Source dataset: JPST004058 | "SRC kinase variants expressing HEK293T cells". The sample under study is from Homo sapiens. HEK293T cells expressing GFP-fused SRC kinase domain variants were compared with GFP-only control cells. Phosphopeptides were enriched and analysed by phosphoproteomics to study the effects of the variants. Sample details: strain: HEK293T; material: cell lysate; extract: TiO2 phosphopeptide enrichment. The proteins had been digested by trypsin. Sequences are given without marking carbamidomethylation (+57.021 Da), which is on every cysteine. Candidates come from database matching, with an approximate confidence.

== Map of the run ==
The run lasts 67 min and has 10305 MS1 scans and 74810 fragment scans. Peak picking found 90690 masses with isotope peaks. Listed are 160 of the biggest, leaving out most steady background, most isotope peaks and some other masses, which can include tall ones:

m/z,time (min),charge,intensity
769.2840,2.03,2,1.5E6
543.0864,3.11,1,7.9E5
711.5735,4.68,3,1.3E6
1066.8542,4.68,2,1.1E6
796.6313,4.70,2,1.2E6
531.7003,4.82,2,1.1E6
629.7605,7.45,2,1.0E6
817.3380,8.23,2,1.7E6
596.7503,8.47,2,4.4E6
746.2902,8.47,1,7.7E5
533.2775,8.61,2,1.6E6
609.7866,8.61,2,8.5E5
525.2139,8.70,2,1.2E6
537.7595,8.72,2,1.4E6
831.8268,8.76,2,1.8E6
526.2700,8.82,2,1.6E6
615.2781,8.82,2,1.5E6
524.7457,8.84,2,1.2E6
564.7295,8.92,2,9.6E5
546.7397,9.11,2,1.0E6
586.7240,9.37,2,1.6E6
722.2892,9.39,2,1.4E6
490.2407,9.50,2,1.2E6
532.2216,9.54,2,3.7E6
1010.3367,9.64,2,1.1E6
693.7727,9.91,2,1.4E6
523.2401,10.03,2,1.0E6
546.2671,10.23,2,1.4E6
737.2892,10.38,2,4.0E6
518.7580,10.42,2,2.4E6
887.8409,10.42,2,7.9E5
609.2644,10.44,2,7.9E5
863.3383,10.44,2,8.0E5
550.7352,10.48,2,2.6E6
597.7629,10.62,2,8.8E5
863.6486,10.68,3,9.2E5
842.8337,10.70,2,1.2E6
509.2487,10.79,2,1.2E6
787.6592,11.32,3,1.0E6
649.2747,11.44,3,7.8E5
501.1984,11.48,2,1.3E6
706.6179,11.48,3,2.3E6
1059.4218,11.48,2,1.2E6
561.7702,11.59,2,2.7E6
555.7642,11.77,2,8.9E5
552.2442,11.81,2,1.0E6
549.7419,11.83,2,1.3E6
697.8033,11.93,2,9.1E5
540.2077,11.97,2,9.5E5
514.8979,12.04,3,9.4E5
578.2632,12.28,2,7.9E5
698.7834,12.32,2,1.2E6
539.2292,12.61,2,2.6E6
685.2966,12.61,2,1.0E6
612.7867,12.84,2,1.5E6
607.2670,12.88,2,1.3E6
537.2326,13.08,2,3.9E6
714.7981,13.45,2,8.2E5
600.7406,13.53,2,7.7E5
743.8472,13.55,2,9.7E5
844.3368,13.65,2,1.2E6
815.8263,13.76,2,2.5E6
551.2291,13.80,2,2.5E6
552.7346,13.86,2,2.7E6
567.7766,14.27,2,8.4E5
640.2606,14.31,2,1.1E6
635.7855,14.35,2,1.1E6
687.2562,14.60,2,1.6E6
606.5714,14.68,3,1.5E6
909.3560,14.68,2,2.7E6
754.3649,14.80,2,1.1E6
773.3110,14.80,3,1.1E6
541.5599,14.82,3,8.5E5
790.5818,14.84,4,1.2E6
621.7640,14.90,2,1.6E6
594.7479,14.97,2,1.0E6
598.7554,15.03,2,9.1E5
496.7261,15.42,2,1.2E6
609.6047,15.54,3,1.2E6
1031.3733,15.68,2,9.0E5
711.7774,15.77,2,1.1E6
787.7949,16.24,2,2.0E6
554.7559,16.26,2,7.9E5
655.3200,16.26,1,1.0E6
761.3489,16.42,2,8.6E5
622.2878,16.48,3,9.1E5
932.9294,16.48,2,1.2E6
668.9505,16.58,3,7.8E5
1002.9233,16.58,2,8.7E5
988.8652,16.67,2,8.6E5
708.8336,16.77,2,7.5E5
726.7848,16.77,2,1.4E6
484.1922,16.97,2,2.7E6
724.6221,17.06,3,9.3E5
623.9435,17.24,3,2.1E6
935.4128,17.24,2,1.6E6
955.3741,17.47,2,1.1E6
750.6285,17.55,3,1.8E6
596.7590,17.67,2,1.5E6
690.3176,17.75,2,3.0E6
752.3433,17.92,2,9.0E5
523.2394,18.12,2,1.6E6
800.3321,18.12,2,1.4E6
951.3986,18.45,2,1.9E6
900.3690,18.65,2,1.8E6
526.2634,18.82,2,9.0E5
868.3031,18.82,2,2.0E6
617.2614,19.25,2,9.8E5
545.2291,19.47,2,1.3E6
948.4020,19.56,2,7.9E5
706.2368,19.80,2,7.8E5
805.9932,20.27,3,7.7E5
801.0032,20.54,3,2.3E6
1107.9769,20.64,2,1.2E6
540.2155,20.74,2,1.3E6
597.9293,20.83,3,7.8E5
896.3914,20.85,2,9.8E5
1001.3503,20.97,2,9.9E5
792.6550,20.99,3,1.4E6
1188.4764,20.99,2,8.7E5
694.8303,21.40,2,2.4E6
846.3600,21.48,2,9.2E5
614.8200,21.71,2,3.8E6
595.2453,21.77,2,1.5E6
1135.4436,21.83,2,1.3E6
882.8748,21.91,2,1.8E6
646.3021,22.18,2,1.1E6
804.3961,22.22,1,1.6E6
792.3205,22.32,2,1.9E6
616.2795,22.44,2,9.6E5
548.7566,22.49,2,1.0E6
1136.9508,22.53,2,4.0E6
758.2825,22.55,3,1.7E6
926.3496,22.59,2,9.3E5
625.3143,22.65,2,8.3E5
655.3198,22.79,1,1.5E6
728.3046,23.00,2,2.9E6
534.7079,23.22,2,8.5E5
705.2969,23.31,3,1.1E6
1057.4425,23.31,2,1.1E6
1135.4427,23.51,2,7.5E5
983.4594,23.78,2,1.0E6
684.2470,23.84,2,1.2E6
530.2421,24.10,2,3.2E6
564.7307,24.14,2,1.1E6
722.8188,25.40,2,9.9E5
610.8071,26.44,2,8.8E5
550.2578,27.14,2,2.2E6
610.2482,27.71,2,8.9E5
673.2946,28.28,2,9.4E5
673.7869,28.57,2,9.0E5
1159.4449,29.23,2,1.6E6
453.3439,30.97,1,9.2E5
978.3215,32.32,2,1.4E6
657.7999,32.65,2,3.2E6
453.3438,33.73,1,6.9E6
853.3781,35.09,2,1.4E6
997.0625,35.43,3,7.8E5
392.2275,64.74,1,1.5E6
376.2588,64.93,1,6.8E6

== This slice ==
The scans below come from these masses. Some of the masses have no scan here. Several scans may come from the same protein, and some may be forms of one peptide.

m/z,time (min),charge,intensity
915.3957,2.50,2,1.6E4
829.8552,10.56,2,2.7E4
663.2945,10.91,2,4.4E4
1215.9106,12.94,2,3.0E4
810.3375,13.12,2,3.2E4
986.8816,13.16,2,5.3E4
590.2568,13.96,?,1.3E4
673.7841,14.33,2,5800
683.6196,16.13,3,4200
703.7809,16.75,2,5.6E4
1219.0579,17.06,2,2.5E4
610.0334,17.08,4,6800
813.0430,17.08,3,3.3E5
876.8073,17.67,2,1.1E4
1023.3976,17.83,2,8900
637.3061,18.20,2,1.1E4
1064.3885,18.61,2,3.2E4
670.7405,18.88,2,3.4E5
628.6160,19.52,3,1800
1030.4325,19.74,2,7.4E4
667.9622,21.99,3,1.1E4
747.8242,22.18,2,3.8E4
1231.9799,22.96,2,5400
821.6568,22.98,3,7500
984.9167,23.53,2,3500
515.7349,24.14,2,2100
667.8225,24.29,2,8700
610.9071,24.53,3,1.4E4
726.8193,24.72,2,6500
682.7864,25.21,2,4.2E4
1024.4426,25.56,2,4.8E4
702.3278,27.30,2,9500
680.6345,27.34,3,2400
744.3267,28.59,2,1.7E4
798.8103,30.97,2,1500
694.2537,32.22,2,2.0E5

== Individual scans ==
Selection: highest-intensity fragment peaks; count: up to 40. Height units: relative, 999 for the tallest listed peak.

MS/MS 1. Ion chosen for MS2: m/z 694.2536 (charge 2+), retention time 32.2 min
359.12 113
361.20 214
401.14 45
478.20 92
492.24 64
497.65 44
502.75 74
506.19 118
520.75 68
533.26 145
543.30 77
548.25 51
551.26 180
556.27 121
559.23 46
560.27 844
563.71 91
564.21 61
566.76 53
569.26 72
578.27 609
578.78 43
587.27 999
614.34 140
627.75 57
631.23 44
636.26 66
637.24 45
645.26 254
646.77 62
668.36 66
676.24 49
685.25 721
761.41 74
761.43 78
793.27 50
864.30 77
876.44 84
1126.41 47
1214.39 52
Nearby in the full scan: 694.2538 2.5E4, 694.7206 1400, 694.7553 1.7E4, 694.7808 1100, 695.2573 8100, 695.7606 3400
Sequence: no confident match

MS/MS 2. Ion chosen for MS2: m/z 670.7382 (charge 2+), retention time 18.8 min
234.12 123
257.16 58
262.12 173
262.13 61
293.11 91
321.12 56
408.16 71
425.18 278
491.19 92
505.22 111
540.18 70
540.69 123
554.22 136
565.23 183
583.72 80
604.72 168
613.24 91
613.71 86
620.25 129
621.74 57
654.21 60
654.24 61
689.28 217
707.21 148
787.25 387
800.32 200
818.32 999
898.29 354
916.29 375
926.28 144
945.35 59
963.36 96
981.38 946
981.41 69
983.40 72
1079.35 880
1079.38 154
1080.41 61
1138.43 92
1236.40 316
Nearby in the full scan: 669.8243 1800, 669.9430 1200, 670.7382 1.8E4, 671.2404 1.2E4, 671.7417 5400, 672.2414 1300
Sequence: NFYES[+79.9663]DDDQK (0.99)
Fragment assignments: 505.22 is y4+, 620.25 is y5+, 787.25 is y6+, 916.29 is y7+, 1079.35 is y8+, 540.18 is y8++, 613.71 is y9++, 262.12 is b2+, 425.18 is b3+, 554.22 is b4+, 257.16 is y2-H2O+, 689.28 is y6-H3PO4+, 818.32 is y7-H3PO4+, 898.29 is y7-H2O+, 981.38 is y8-H3PO4+, 491.19 is y8-H3PO4++, 408.16 is b3-NH3+, 234.12 is a2+, 621.74 is p-H3PO4++, 293.11 is internal-YE

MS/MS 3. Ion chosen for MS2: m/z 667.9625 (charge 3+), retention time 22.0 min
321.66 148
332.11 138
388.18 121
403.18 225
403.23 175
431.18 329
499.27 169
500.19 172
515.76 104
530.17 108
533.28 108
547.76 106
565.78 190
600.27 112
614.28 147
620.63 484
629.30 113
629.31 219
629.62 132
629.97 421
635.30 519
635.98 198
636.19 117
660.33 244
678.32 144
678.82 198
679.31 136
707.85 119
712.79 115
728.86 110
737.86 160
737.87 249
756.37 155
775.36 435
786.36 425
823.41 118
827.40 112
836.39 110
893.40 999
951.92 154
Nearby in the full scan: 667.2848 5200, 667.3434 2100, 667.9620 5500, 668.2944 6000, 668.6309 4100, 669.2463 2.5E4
Sequence: TDDVSEKTS[+79.9663]LADQEEVR (0.65) / TDDVSEKT[+79.9663]SLADQEEVR (0.20)
Same sequence; the site is what is uncertain.
Fragment assignments (top candidate): 403.23 is y3+, 660.33 is y5+, 614.28 is y10++, 678.32 is y11++, 786.36 is y13++, 893.40 is y15++, 332.11 is b3+, 431.18 is b4+, 775.36 is b7+, 388.18 is b7++, 321.66 is y5-H2O++, 629.31 is y11-H3PO4++, 500.19 is b5-H2O+, 635.30 is p-H3PO4+++, 678.82 is y11++ iso1

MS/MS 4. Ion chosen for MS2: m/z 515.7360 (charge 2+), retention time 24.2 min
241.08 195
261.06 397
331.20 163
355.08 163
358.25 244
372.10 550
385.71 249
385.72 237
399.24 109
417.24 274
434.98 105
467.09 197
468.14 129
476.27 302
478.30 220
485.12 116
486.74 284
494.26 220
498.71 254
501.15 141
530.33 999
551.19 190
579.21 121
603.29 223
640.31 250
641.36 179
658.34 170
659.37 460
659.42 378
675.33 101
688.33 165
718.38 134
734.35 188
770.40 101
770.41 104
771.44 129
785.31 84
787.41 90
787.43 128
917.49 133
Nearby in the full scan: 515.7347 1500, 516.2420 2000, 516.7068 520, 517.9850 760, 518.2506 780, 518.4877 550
Sequence: Y[+79.9663]QELLER (0.99)
Fragment assignments: 417.24 is y3+, 530.33 is y4+, 659.37 is y5+, 787.43 is y6+, 372.10 is b2+, 399.24 is y3-H2O+, 641.36 is y5-H2O+, 770.41 is y6-NH3+, 385.71 is y6-NH3++

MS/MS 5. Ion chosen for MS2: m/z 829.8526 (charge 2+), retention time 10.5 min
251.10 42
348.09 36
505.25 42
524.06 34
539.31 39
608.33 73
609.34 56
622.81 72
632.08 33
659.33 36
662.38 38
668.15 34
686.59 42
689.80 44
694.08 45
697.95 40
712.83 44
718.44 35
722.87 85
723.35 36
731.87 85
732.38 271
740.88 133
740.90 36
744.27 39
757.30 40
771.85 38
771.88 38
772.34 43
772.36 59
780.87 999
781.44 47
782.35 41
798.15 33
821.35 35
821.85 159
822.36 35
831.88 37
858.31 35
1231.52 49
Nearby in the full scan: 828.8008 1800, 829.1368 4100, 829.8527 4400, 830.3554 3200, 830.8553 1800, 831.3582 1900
Sequence: RRPES[+79.9663]APAESSPS[+79.9663]K (0.20) / RRPES[+79.9663]APAESS[+79.9663]PSK (0.15) / RRPESAPAESS[+79.9663]PS[+79.9663]K (0.10) / RRPES[+79.9663]APAES[+79.9663]SPSK (0.05) / something else (0.50)
Same sequence; the site is what is uncertain.
Fragment assignments (top candidate): 539.31 is b4+, 608.33 is b5-H3PO4+, 1231.52 is b11-NH3+, 780.87 is p-H3PO4++

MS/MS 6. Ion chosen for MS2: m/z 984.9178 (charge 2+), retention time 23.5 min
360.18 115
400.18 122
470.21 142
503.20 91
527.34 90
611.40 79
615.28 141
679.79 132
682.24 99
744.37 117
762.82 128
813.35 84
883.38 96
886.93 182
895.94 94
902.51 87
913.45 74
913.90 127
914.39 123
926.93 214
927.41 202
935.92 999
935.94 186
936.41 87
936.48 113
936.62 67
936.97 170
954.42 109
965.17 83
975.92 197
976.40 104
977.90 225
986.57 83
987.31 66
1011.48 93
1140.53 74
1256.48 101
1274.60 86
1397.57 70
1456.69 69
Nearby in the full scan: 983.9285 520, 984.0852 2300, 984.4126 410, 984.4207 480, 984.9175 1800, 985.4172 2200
Sequence: DLDTSDRKEDVLS[+79.9663]TS[+79.9663]K (0.30) / DLDTS[+79.9663]DRKEDVLSTS[+79.9663]K (0.25) / DLDTSDRKEDVLS[+79.9663]T[+79.9663]SK (0.10) / DLDTS[+79.9663]DRKEDVLST[+79.9663]SK (0.10) / something else (0.25)
Same sequence; the site is what is uncertain.
Fragment assignments (top candidate): 762.82 is y12++, 813.35 is y13++, 927.41 is y15++, 1274.60 is b11+, 913.45 is b8-H2O+, 1456.69 is b13-H3PO4+, 935.92 is p-H3PO4++, 975.92 is p-H2O++, 976.40 is p-NH3++

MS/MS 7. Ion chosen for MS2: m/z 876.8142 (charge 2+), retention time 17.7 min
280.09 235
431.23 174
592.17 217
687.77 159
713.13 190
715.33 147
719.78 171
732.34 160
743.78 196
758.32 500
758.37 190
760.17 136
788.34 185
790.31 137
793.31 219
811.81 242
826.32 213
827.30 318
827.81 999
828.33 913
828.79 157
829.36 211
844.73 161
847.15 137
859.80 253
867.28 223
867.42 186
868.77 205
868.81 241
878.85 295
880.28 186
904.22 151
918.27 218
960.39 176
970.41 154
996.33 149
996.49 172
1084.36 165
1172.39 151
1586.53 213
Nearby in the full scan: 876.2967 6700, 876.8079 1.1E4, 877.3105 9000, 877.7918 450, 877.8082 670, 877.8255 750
Sequence: YHGHS[+79.9663]MSDPGVSY[+79.9663]R (0.55) / something else (0.45)
Fragment assignments: 758.32 is y6+, 960.39 is y8+, 880.28 is b7+, 827.81 is p-H3PO4++

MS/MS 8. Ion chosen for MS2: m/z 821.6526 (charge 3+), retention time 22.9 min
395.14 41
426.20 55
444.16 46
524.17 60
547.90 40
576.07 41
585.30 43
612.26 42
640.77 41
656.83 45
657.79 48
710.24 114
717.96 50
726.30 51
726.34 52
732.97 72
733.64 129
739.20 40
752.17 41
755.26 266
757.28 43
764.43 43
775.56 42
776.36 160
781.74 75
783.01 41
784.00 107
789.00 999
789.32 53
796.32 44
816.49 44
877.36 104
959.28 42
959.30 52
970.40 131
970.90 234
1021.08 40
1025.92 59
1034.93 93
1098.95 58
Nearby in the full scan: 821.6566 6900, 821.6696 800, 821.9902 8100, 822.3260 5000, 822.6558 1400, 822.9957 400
Sequence: S[+79.9663]VQEGENPDDGVRGS[+79.9663]PPEDYR (0.85) / something else (0.15)
Fragment assignments: 776.36 is y6+, 877.36 is y15++, 970.40 is y17++, 1034.93 is y18++, 1098.95 is y19++, 732.97 is y19+++, 524.17 is b4+, 710.24 is b6+, 1025.92 is y18-H2O++, 426.20 is b4-H3PO4+, 612.26 is b6-H3PO4+, 726.30 is b7-H3PO4+, 789.00 is p-H3PO4+++, 970.90 is y17++ iso1

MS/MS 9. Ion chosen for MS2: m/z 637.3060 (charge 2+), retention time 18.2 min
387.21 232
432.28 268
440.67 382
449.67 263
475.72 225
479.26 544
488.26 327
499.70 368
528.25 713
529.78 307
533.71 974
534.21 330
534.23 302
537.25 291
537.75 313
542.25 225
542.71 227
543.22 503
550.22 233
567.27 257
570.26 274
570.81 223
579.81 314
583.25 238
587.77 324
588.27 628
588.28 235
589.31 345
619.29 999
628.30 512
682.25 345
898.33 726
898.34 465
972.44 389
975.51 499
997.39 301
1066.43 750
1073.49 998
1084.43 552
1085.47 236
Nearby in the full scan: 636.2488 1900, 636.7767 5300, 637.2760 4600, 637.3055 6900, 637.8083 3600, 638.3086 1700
Sequence: VTTGTS[+79.9663]NTTAIK (0.60) / VTTGT[+79.9663]SNTTAIK (0.20) / VTTGTSNT[+79.9663]TAIK (0.10)
Same sequence; the site is what is uncertain.
Fragment assignments (top candidate): 432.28 is y4+, 972.44 is y9+, 1073.49 is y10+, 537.25 is y10++, 587.77 is y11++, 975.51 is y10-H3PO4+, 488.26 is y10-H3PO4++, 528.25 is y10-H2O++, 997.39 is b10-NH3+, 628.30 is p-H2O++, 537.75 is y10++ iso1

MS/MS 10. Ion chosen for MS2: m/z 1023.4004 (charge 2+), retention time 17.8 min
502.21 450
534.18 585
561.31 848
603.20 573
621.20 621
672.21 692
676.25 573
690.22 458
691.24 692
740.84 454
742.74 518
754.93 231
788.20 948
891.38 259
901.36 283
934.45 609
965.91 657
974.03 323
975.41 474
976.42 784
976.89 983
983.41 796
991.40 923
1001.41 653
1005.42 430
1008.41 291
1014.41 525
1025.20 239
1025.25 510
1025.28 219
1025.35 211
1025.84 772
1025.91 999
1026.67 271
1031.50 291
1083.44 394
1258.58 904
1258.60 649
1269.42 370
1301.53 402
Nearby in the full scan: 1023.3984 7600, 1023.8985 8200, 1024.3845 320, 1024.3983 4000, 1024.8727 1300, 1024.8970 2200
Sequence: M[+15.9949]PCESS[+79.9663]PPESADTPTSTR (0.75) / M[+15.9949]PCES[+79.9663]SPPESADTPTSTR (0.10) / something else (0.15)
Same sequence; the site is what is uncertain.
Fragment assignments (top candidate): 561.31 is y5+, 1258.58 is y12+, 901.36 is y16++, 534.18 is b4+, 621.20 is b5+, 788.20 is b6+, 1269.42 is b11+, 603.20 is b5-H2O+, 690.22 is b6-H3PO4+, 991.40 is p-CH4SO++

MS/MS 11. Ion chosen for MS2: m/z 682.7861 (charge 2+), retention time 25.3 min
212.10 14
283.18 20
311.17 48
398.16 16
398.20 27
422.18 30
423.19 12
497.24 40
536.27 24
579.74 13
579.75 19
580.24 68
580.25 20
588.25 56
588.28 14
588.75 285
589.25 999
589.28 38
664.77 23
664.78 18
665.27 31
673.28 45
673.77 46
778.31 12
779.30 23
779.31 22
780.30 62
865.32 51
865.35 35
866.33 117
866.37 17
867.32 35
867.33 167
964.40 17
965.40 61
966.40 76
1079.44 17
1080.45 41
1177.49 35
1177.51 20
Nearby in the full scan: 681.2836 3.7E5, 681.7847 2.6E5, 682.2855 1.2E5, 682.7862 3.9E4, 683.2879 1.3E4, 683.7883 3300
Sequence: no peptide assigned

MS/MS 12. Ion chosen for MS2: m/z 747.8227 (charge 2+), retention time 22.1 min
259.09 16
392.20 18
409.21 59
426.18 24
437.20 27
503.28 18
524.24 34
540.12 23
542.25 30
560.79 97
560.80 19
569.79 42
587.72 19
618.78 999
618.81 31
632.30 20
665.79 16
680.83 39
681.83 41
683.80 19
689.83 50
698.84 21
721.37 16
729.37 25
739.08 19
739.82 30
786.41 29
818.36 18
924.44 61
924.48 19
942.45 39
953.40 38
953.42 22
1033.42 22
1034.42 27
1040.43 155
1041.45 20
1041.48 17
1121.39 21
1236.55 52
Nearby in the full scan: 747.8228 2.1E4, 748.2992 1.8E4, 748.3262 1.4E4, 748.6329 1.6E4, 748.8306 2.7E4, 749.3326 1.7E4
Sequence: EEPVSS[+79.9663]GPEEAVGK (0.98)
Fragment assignments: 503.28 is y5+, 729.37 is y7+, 786.41 is y8+, 953.40 is y9+, 1040.43 is y10+, 1236.55 is y12+, 618.78 is y12++, 259.09 is b2+, 542.25 is b5+, 1121.39 is b10+, 942.45 is y10-H3PO4+, 569.79 is y12-H3PO4++, 437.20 is b4-H2O+, 524.24 is b5-H2O+, 698.84 is p-H3PO4++

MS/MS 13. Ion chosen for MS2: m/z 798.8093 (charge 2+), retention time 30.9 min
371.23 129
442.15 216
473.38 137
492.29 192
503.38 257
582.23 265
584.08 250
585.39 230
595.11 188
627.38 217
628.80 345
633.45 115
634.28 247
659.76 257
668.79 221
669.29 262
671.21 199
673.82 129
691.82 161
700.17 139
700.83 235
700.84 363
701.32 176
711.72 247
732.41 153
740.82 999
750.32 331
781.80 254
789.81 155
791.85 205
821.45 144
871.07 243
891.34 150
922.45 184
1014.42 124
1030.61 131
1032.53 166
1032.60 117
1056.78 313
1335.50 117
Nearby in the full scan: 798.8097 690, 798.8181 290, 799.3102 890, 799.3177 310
Sequence: SGSS[+79.9663]S[+79.9663]PDSEITELK (0.25) / SGSSS[+79.9663]PDS[+79.9663]EITELK (0.15) / something else (0.60)
Same sequence; the site is what is uncertain.
Fragment assignments (top candidate): 732.41 is y6+, 371.23 is y3-H2O+, 634.28 is y11-H3PO4++, 789.81 is p-H2O++

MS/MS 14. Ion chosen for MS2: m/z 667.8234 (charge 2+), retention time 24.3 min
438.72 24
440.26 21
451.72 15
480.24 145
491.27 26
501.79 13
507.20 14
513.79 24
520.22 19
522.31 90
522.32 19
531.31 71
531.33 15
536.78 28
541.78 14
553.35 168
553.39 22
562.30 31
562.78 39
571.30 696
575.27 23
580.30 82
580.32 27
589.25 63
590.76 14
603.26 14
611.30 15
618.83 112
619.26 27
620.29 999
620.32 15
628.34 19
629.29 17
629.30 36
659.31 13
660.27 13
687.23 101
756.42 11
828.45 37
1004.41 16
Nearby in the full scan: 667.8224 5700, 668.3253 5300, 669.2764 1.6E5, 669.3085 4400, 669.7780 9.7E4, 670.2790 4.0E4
Sequence: KGGPS[+79.9663]PGDVEAIK (0.90)
Fragment assignments: 828.45 is y8+, 575.27 is y11++, 507.20 is b5+, 1004.41 is b10+, 618.83 is p-H3PO4++, 659.31 is p-NH3++

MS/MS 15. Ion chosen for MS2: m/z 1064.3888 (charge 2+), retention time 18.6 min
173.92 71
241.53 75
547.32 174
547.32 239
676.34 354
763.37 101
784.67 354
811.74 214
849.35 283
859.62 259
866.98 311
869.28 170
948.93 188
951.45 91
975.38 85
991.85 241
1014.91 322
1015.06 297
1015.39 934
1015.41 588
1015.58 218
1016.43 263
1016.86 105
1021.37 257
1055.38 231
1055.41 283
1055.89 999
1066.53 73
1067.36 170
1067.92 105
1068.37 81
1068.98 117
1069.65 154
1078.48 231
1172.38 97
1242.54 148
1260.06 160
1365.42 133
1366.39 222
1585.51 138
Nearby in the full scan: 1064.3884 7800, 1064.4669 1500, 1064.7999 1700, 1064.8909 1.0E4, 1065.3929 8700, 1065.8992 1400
Sequence: GRES[+79.9663]DEDT[+79.9663]EDASETDLAK (0.80) / something else (0.20)
Fragment assignments: 547.32 is y5+, 676.34 is y6+, 763.37 is y7+, 1078.48 is y10+, 869.28 is b7+, 1015.39 is p-H3PO4++, 1055.38 is p-H2O++, 1055.89 is p-NH3++

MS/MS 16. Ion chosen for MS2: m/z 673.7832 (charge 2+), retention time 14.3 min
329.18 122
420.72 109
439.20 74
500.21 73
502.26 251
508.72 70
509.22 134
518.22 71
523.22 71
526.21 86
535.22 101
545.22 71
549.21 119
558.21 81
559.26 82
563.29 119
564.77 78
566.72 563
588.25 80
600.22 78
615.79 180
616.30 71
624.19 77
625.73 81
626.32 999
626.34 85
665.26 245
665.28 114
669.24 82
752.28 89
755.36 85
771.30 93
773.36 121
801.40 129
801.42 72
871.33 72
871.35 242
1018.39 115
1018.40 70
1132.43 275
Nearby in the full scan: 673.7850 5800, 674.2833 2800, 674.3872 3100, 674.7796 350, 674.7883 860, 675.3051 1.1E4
Sequence: TLNM[+15.9949]TTS[+79.9663]PEEK (0.95)
Fragment assignments: 502.26 is y4+, 669.24 is y5+, 871.35 is y7+, 1018.39 is y8+, 1132.43 is y9+, 566.72 is y9++, 329.18 is b3+, 752.28 is y6-H2O+, 773.36 is y7-H3PO4+, 558.21 is y9-NH3++, 559.26 is b5-H2O+, 665.26 is p-NH3++

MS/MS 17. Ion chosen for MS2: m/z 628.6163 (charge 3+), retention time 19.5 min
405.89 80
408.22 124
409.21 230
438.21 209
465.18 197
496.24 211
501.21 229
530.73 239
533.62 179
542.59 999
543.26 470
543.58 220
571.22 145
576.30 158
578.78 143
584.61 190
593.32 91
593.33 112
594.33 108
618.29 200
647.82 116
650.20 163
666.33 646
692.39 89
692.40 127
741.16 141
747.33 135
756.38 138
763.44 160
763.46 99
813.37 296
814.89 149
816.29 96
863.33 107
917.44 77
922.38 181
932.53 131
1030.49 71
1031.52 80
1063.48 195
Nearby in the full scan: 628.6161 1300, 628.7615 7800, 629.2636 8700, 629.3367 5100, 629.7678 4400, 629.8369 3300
Sequence: EEPVS[+79.9663]SGPEEAVGKSSSK (0.45) / EEPVSS[+79.9663]GPEEAVGKSSSK (0.45)
Same sequence; the site is what is uncertain.
Fragment assignments (top candidate): 593.32 is y6+, 692.39 is y7+, 763.44 is y8+, 813.37 is y16++, 542.59 is y16+++, 863.33 is b8+, 576.30 is y6-NH3+, 666.33 is y14-H3PO4++

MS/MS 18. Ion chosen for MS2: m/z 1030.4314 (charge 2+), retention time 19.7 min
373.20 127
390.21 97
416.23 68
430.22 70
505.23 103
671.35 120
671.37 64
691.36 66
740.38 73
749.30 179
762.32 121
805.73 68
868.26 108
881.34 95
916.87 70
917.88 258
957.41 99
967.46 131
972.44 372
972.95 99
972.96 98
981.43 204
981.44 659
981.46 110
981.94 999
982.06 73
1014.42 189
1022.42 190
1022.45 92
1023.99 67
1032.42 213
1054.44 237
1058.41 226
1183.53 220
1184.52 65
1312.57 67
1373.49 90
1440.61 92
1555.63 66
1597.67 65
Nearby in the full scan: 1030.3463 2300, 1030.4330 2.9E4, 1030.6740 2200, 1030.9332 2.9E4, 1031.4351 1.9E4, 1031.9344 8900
Sequence: VQAMQISS[+79.9663]EKEEDDNEK (0.45) / VQAMQIS[+79.9663]SEKEEDDNEK (0.40)
Same sequence; the site is what is uncertain.
Fragment assignments (top candidate): 505.23 is y4+, 749.30 is y6+, 881.34 is y14++, 916.87 is y15++, 671.35 is b6+, 1054.44 is b9+, 1440.61 is b12+, 1555.63 is b13+, 740.38 is b7-H2O+, 981.44 is p-H3PO4++, 981.94 is p-H3PO4++ iso1

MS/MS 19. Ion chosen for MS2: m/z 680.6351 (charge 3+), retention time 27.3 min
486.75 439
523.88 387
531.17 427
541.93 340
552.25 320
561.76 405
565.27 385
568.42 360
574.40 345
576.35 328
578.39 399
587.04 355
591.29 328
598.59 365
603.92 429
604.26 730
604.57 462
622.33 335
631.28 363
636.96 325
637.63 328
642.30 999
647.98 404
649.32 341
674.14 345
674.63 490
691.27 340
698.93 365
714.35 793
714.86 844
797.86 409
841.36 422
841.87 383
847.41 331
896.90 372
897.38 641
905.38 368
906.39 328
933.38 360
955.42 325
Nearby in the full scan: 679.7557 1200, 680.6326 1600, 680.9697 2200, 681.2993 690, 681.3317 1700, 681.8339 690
Sequence: MVQSS[+79.9663]PPISGEDNKWER (0.80) / MVQS[+79.9663]SPPISGEDNKWER (0.05)
Same sequence; the site is what is uncertain.
Fragment assignments (top candidate): 847.41 is y6+, 714.35 is y12++, 797.86 is y13++, 841.36 is y14++, 905.38 is y15++, 933.38 is b16++, 647.98 is p-H3PO4+++, 674.63 is p-H2O+++, 714.86 is y12++ iso1

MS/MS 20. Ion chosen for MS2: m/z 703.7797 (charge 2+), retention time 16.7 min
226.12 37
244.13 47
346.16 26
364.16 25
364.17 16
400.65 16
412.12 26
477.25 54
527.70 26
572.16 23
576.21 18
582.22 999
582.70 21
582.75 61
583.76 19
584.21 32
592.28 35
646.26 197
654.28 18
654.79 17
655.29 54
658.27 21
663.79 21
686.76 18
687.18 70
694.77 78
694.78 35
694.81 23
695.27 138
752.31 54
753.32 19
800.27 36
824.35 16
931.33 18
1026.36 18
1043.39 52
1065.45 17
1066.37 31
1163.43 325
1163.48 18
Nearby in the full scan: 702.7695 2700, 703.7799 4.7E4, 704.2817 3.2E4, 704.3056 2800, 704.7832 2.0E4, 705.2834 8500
Sequence: DKPY[+79.9663]ACDICGK (0.99)
Fragment assignments: 364.16 is y3+, 477.25 is y4+, 592.28 is y5+, 752.31 is y6+, 1066.37 is y8+, 1163.43 is y9+, 582.22 is y9++, 646.26 is y10++, 244.13 is b2+, 584.21 is b4+, 1043.39 is b8+, 346.16 is y3-H2O+, 226.12 is b2-H2O+, 1026.36 is b8-NH3+, 654.79 is p-H3PO4++, 694.77 is p-H2O++, 695.27 is p-NH3++, 412.12 is internal-PY[+79.9663]A, 572.16 is internal-PY[+79.9663]AC, 687.18 is internal-PY[+79.9663]ACD, 800.27 is internal-PY[+79.9663]ACDI

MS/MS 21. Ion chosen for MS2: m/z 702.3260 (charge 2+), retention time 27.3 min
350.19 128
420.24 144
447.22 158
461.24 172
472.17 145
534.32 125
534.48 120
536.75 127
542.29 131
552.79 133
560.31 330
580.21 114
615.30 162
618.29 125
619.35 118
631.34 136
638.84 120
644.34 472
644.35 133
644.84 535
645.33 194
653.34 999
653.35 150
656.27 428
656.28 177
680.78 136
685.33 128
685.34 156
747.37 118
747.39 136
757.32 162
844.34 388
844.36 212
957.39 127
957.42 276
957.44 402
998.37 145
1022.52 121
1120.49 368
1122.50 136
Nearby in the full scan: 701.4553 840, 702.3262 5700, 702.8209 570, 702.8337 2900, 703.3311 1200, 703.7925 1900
Sequence: PSVYLSTPSSAS[+79.9663]K (0.40) / PSVYLSTPSS[+79.9663]ASK (0.30) / PSVYLSTPS[+79.9663]SASK (0.25)
Same sequence; the site is what is uncertain.
Fragment assignments (top candidate): 656.27 is y6+, 757.32 is y7+, 844.34 is y8+, 957.42 is y9+, 1120.49 is y10+, 447.22 is b4+, 560.31 is b5+, 461.24 is y5-H3PO4+, 1022.52 is y10-H3PO4+, 542.29 is b5-H2O+, 653.34 is p-H3PO4++

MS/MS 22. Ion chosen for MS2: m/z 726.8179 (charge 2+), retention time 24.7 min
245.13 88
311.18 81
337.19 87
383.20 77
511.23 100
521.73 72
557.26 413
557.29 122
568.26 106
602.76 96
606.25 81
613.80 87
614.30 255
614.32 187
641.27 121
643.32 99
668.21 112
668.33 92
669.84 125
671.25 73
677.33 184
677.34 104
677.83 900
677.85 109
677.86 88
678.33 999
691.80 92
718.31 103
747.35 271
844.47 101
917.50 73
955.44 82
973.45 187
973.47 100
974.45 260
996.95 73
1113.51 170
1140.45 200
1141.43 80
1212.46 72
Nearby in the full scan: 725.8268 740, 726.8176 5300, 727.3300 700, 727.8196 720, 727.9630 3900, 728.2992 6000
Sequence: AGLAS[+79.9663]PEEEDAVGK (0.90)
Fragment assignments: 747.35 is y7+, 973.45 is y9+, 1140.45 is y10+, 606.25 is y11++, 955.44 is y9-H2O+, 521.73 is y10-H3PO4++, 1113.51 is y11-H3PO4+, 557.26 is y11-H3PO4++, 613.80 is y12-H3PO4++, 677.83 is p-H3PO4++, 718.31 is p-NH3++, 671.25 is internal-PEEEDA, 678.33 is p-H3PO4++ iso1

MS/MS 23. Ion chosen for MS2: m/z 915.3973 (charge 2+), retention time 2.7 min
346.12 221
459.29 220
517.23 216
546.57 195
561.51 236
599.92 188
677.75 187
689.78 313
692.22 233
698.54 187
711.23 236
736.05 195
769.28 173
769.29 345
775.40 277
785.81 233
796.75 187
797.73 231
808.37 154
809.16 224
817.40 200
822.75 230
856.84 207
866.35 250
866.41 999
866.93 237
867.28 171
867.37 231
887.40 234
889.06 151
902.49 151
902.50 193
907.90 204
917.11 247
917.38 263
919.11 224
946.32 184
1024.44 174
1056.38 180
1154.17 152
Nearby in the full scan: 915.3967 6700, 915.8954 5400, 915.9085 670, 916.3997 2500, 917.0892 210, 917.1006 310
Sequence: KADSDS[+79.9663]EDKGEESKPK (0.60) / KADS[+79.9663]DSEDKGEESKPK (0.20) / something else (0.20)
Same sequence; the site is what is uncertain.
Fragment assignments (top candidate): 459.29 is y4+, 902.49 is y8+, 517.23 is b5+, 1056.38 is b9+, 677.75 is b12-NH3++, 866.41 is p-H3PO4++, 346.12 is internal-EES

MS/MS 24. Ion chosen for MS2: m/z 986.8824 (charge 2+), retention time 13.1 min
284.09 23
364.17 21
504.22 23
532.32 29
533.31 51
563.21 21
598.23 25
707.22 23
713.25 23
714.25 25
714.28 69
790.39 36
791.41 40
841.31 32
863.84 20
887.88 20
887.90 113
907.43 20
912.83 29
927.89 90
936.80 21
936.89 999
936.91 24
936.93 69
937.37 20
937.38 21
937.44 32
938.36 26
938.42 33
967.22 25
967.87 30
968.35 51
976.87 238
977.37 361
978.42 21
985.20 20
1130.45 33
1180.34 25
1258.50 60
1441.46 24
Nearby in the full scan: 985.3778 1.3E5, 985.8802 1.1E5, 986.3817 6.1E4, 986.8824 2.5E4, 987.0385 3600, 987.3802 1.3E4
Sequence: no confident match

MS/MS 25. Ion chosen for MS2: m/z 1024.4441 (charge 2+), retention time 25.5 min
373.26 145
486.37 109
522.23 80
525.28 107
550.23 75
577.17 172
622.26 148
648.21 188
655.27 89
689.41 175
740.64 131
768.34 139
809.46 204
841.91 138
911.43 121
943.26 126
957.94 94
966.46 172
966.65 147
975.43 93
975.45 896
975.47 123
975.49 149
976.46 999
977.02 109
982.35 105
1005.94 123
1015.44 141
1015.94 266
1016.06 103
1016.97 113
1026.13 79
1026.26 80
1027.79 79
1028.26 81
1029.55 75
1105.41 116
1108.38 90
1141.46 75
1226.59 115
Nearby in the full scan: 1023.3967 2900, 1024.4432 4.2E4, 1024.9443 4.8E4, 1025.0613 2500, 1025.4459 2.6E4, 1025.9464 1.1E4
Sequence: [-17.0265]-QSS[+79.9663]GPGASSGTSGDHGELVVR (0.55) / [-17.0265]-QS[+79.9663]SGPGASSGTSGDHGELVVR (0.20) / [-17.0265]-QSSGPGASSGTS[+79.9663]GDHGELVVR (0.05) / something else (0.20)
Same sequence; the site is what is uncertain.
Fragment assignments (top candidate): 373.26 is y3+, 809.46 is y7+, 1226.59 is y12+, 841.91 is y18++, 577.17 is b6+, 648.21 is b7+, 550.23 is b7-H3PO4+, 975.45 is p-H3PO4++, 1015.44 is p-H2O++, 1015.94 is p-NH3++

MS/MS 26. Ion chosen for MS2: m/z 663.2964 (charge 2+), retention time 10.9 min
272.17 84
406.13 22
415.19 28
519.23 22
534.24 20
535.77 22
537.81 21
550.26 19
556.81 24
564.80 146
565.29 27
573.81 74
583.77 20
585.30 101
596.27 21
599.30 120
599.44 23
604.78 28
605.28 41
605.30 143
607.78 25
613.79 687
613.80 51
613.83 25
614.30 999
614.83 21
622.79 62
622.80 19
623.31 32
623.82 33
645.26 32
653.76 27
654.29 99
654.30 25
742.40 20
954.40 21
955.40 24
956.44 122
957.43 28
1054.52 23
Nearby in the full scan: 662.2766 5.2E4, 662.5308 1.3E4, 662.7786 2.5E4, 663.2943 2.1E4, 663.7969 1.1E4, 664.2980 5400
Sequence: unidentified

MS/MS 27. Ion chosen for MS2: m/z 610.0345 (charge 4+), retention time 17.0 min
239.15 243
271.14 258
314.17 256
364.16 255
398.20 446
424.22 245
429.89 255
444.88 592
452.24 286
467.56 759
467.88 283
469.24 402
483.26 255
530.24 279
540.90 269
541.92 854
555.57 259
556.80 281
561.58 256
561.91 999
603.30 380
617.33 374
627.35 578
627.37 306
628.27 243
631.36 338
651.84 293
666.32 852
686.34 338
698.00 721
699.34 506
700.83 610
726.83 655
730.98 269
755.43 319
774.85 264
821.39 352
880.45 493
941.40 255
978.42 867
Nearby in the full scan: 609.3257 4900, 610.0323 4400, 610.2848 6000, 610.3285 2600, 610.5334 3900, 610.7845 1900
Sequence: TKPTQAAGPSS[+79.9663]PQKPPT[+79.9663]PEETK (0.85) / something else (0.15)
Fragment assignments: 603.30 is y5+, 978.42 is y8+, 666.32 is y11++, 561.58 is y14+++, 941.40 is y17++, 627.35 is b6+, 314.17 is b6++, 686.34 is y6-H3PO4+, 880.45 is y8-H3PO4+, 617.33 is y11-H3PO4++, 700.83 is y12-H3PO4++, 821.39 is y15-H3PO4++, 271.14 is internal-QAA, 469.24 is internal-PTQAA

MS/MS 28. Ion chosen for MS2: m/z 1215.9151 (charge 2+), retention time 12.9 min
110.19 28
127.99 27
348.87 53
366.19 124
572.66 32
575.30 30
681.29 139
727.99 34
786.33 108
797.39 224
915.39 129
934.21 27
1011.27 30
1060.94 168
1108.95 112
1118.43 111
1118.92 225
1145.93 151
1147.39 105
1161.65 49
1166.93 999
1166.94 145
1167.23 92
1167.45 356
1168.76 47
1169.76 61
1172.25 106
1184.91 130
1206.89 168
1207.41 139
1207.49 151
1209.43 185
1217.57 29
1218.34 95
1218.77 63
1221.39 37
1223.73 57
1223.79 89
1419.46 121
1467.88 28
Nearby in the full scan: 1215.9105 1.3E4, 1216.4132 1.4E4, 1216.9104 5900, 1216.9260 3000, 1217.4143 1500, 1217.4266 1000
Sequence: RSGPTDDGEEEM[+15.9949]EEDT[+79.9663]VT[+79.9663]NGS (0.25) / RSGPTDDGEEEM[+15.9949]EEDT[+79.9663]VTNGS[+79.9663] (0.15) / RSGPTDDGEEEM[+15.9949]EEDTVT[+79.9663]NGS[+79.9663] (0.10) / something else (0.50)
Same sequence; the site is what is uncertain.
Fragment assignments (top candidate): 786.33 is b8+, 915.39 is b9+, 1166.93 is p-H3PO4++, 1206.89 is p-H2O++, 1207.41 is p-NH3++

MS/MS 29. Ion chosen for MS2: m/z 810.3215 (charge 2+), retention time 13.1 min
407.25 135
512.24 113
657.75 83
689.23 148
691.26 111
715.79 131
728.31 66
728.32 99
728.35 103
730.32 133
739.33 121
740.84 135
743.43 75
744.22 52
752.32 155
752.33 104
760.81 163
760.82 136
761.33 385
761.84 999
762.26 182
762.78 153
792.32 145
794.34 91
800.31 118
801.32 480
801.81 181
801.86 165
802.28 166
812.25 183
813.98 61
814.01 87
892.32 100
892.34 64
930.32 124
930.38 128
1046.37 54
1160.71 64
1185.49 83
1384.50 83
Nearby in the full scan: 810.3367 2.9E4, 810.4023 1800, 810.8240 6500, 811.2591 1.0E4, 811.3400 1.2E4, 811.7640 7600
Sequence: HVTS[+79.9663]NASDSESSYR (0.40) / HVT[+79.9663]SNASDSESSYR (0.15) / something else (0.45)
Same sequence; the site is what is uncertain.
Fragment assignments (top candidate): 512.24 is y4+, 728.32 is y6+, 930.38 is y8+, 892.32 is b8+, 794.34 is b8-H3PO4+, 761.33 is p-H3PO4++, 801.32 is p-H2O++, 801.81 is p-NH3++

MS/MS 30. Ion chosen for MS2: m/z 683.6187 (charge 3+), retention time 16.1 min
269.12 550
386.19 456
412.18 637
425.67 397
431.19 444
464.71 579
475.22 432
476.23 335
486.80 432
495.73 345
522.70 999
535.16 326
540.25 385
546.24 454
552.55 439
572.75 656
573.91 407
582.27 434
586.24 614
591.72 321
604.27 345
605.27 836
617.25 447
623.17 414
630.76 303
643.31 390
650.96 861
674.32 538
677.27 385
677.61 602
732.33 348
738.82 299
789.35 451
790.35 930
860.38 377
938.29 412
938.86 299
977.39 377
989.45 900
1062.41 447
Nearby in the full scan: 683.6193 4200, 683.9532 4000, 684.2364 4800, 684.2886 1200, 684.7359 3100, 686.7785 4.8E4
Sequence: GHNSSNS[+79.9663]PSLQAGGAEGAGDR (0.55) / GHNSS[+79.9663]NSPSLQAGGAEGAGDR (0.15) / GHNS[+79.9663]SNSPSLQAGGAEGAGDR (0.15)
Same sequence; the site is what is uncertain.
Fragment assignments (top candidate): 475.22 is y5+, 604.27 is y6+, 732.33 is y8+, 789.35 is y9+, 860.38 is y10+, 643.31 is y14++, 630.76 is b12++, 425.67 is b9-H3PO4++, 546.24 is b11-H3PO4++, 586.24 is b11-H2O++, 674.32 is b15-H3PO4++, 738.82 is b16-H3PO4++, 650.96 is p-H3PO4+++, 677.61 is p-H2O+++

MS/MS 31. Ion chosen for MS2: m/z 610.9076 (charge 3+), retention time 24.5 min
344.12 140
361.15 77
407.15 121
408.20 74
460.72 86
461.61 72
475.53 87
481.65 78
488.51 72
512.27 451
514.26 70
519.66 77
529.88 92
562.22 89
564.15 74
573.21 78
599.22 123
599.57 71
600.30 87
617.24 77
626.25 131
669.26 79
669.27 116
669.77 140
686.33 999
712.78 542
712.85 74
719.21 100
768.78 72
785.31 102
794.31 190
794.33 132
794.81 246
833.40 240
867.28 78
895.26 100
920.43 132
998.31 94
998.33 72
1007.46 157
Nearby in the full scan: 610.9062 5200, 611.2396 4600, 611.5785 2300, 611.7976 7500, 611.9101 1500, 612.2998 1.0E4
Sequence: ENYSSY[+79.9663]SSFSSPHMK (0.80) / ENYSS[+79.9663]YSSFSSPHMK (0.15)
Same sequence; the site is what is uncertain.
Fragment assignments (top candidate): 512.27 is y4+, 686.33 is y6+, 833.40 is y7+, 920.43 is y8+, 460.72 is y8++, 1007.46 is y9+, 669.26 is y11++, 712.78 is y12++, 794.31 is y13++, 529.88 is y13+++, 407.15 is b3+, 998.31 is b8+, 408.20 is y7-H2O++, 785.31 is y13-H2O++, 768.78 is b13-NH3++, 794.81 is y13++ iso1

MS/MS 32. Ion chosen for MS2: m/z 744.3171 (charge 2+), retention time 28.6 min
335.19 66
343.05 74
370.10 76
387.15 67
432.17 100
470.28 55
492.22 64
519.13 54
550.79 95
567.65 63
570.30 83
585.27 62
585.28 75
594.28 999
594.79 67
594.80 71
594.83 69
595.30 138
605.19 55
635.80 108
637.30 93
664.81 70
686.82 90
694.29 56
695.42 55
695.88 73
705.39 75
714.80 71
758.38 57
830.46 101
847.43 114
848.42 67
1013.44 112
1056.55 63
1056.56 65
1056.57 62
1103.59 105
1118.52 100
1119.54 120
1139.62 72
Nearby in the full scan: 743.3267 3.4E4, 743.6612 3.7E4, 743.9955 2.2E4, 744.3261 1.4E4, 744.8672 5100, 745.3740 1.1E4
Sequence: TTS[+79.9663]PSSDTDLLDR (0.85) / something else (0.15)
Fragment assignments: 847.43 is y7+, 1118.52 is y10+, 370.10 is b3+, 594.28 is y11-H3PO4++, 387.15 is internal-PSSD

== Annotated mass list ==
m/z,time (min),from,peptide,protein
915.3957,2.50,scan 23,KADSDS[+79.9663]EDKGEESKPK (site uncertain),CBX1
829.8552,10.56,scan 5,RRPES[+79.9663]APAESSPS[+79.9663]K (only a guess),"SOS1, if the peptide is right"
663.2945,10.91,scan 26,unassigned,-
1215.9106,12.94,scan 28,RSGPTDDGEEEM[+15.9949]EEDT[+79.9663]VT[+79.9663]NGS (only a guess),"SNRPA1, if the peptide is right"
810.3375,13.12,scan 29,HVTS[+79.9663]NASDSESSYR (only a guess),"DLG1 (or a close relative), if the peptide is right"
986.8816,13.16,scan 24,unassigned,-
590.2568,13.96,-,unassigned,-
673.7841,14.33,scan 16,TLNM[+15.9949]TTS[+79.9663]PEEK,GMPS
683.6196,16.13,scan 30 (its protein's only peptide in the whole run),GHNSSNS[+79.9663]PSLQAGGAEGAGDR (site uncertain),ANKHD1 (rests on one peptide)
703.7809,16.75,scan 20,DKPY[+79.9663]ACDICGK,DPF2
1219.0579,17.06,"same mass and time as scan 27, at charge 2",TKPTQAAGPSS[+79.9663]PQKPPT[+79.9663]PEETK,XRCC1
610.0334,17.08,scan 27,TKPTQAAGPSS[+79.9663]PQKPPT[+79.9663]PEETK,XRCC1
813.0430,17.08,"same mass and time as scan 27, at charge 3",TKPTQAAGPSS[+79.9663]PQKPPT[+79.9663]PEETK,XRCC1
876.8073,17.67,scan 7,YHGHS[+79.9663]MSDPGVSY[+79.9663]R (uncertain),"PDHA1 (or a close relative), if the peptide is right"
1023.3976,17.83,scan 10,M[+15.9949]PCESS[+79.9663]PPESADTPTSTR (site uncertain),MKI67
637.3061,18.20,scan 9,VTTGTS[+79.9663]NTTAIK (site uncertain),RBBP5
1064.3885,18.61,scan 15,GRES[+79.9663]DEDT[+79.9663]EDASETDLAK (uncertain),"SUDS3, if the peptide is right"
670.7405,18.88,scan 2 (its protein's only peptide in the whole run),NFYES[+79.9663]DDDQK,AP3B1 (rests on one peptide)
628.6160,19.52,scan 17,EEPVS[+79.9663]SGPEEAVGKSSSK (site uncertain),NOP56
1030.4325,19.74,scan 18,VQAMQISS[+79.9663]EKEEDDNEK (site uncertain),CDV3
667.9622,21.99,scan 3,TDDVSEKTS[+79.9663]LADQEEVR (site uncertain),ATP8A1
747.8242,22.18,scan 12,EEPVSS[+79.9663]GPEEAVGK,NOP56
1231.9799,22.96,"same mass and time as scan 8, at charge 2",S[+79.9663]VQEGENPDDGVRGS[+79.9663]PPEDYR,RBM34
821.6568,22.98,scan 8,S[+79.9663]VQEGENPDDGVRGS[+79.9663]PPEDYR,RBM34
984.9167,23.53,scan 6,DLDTSDRKEDVLS[+79.9663]TS[+79.9663]K (only a guess),"BLM, if the peptide is right"
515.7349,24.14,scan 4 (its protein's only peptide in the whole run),Y[+79.9663]QELLER,PAIP1 (rests on one peptide)
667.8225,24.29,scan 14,KGGPS[+79.9663]PGDVEAIK,SNRPA1
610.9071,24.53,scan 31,ENYSSY[+79.9663]SSFSSPHMK (site uncertain),ZNF326
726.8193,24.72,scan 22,AGLAS[+79.9663]PEEEDAVGK,TIMELESS
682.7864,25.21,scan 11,unassigned,-
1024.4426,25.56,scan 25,[-17.0265]-QSS[+79.9663]GPGASSGTSGDHGELVVR (uncertain),"a variant or close relative of EEF1D, if the peptide is right"
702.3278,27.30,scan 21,PSVYLSTPSSAS[+79.9663]K (site uncertain),CD2AP
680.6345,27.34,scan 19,MVQSS[+79.9663]PPISGEDNKWER (site uncertain),CCDC88A
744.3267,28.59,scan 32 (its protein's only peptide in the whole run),TTS[+79.9663]PSSDTDLLDR,PHF12 (rests on one peptide)
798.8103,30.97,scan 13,SGSS[+79.9663]S[+79.9663]PDSEITELK (only a guess),"CTPS1, if the peptide is right"
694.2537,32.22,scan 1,unassigned,-

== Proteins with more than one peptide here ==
- Scans 12 and 17: 2 peptides of Nucleolar protein 56 (NOP56, O00567). These scans cover residues 565-582 of its 594 residues.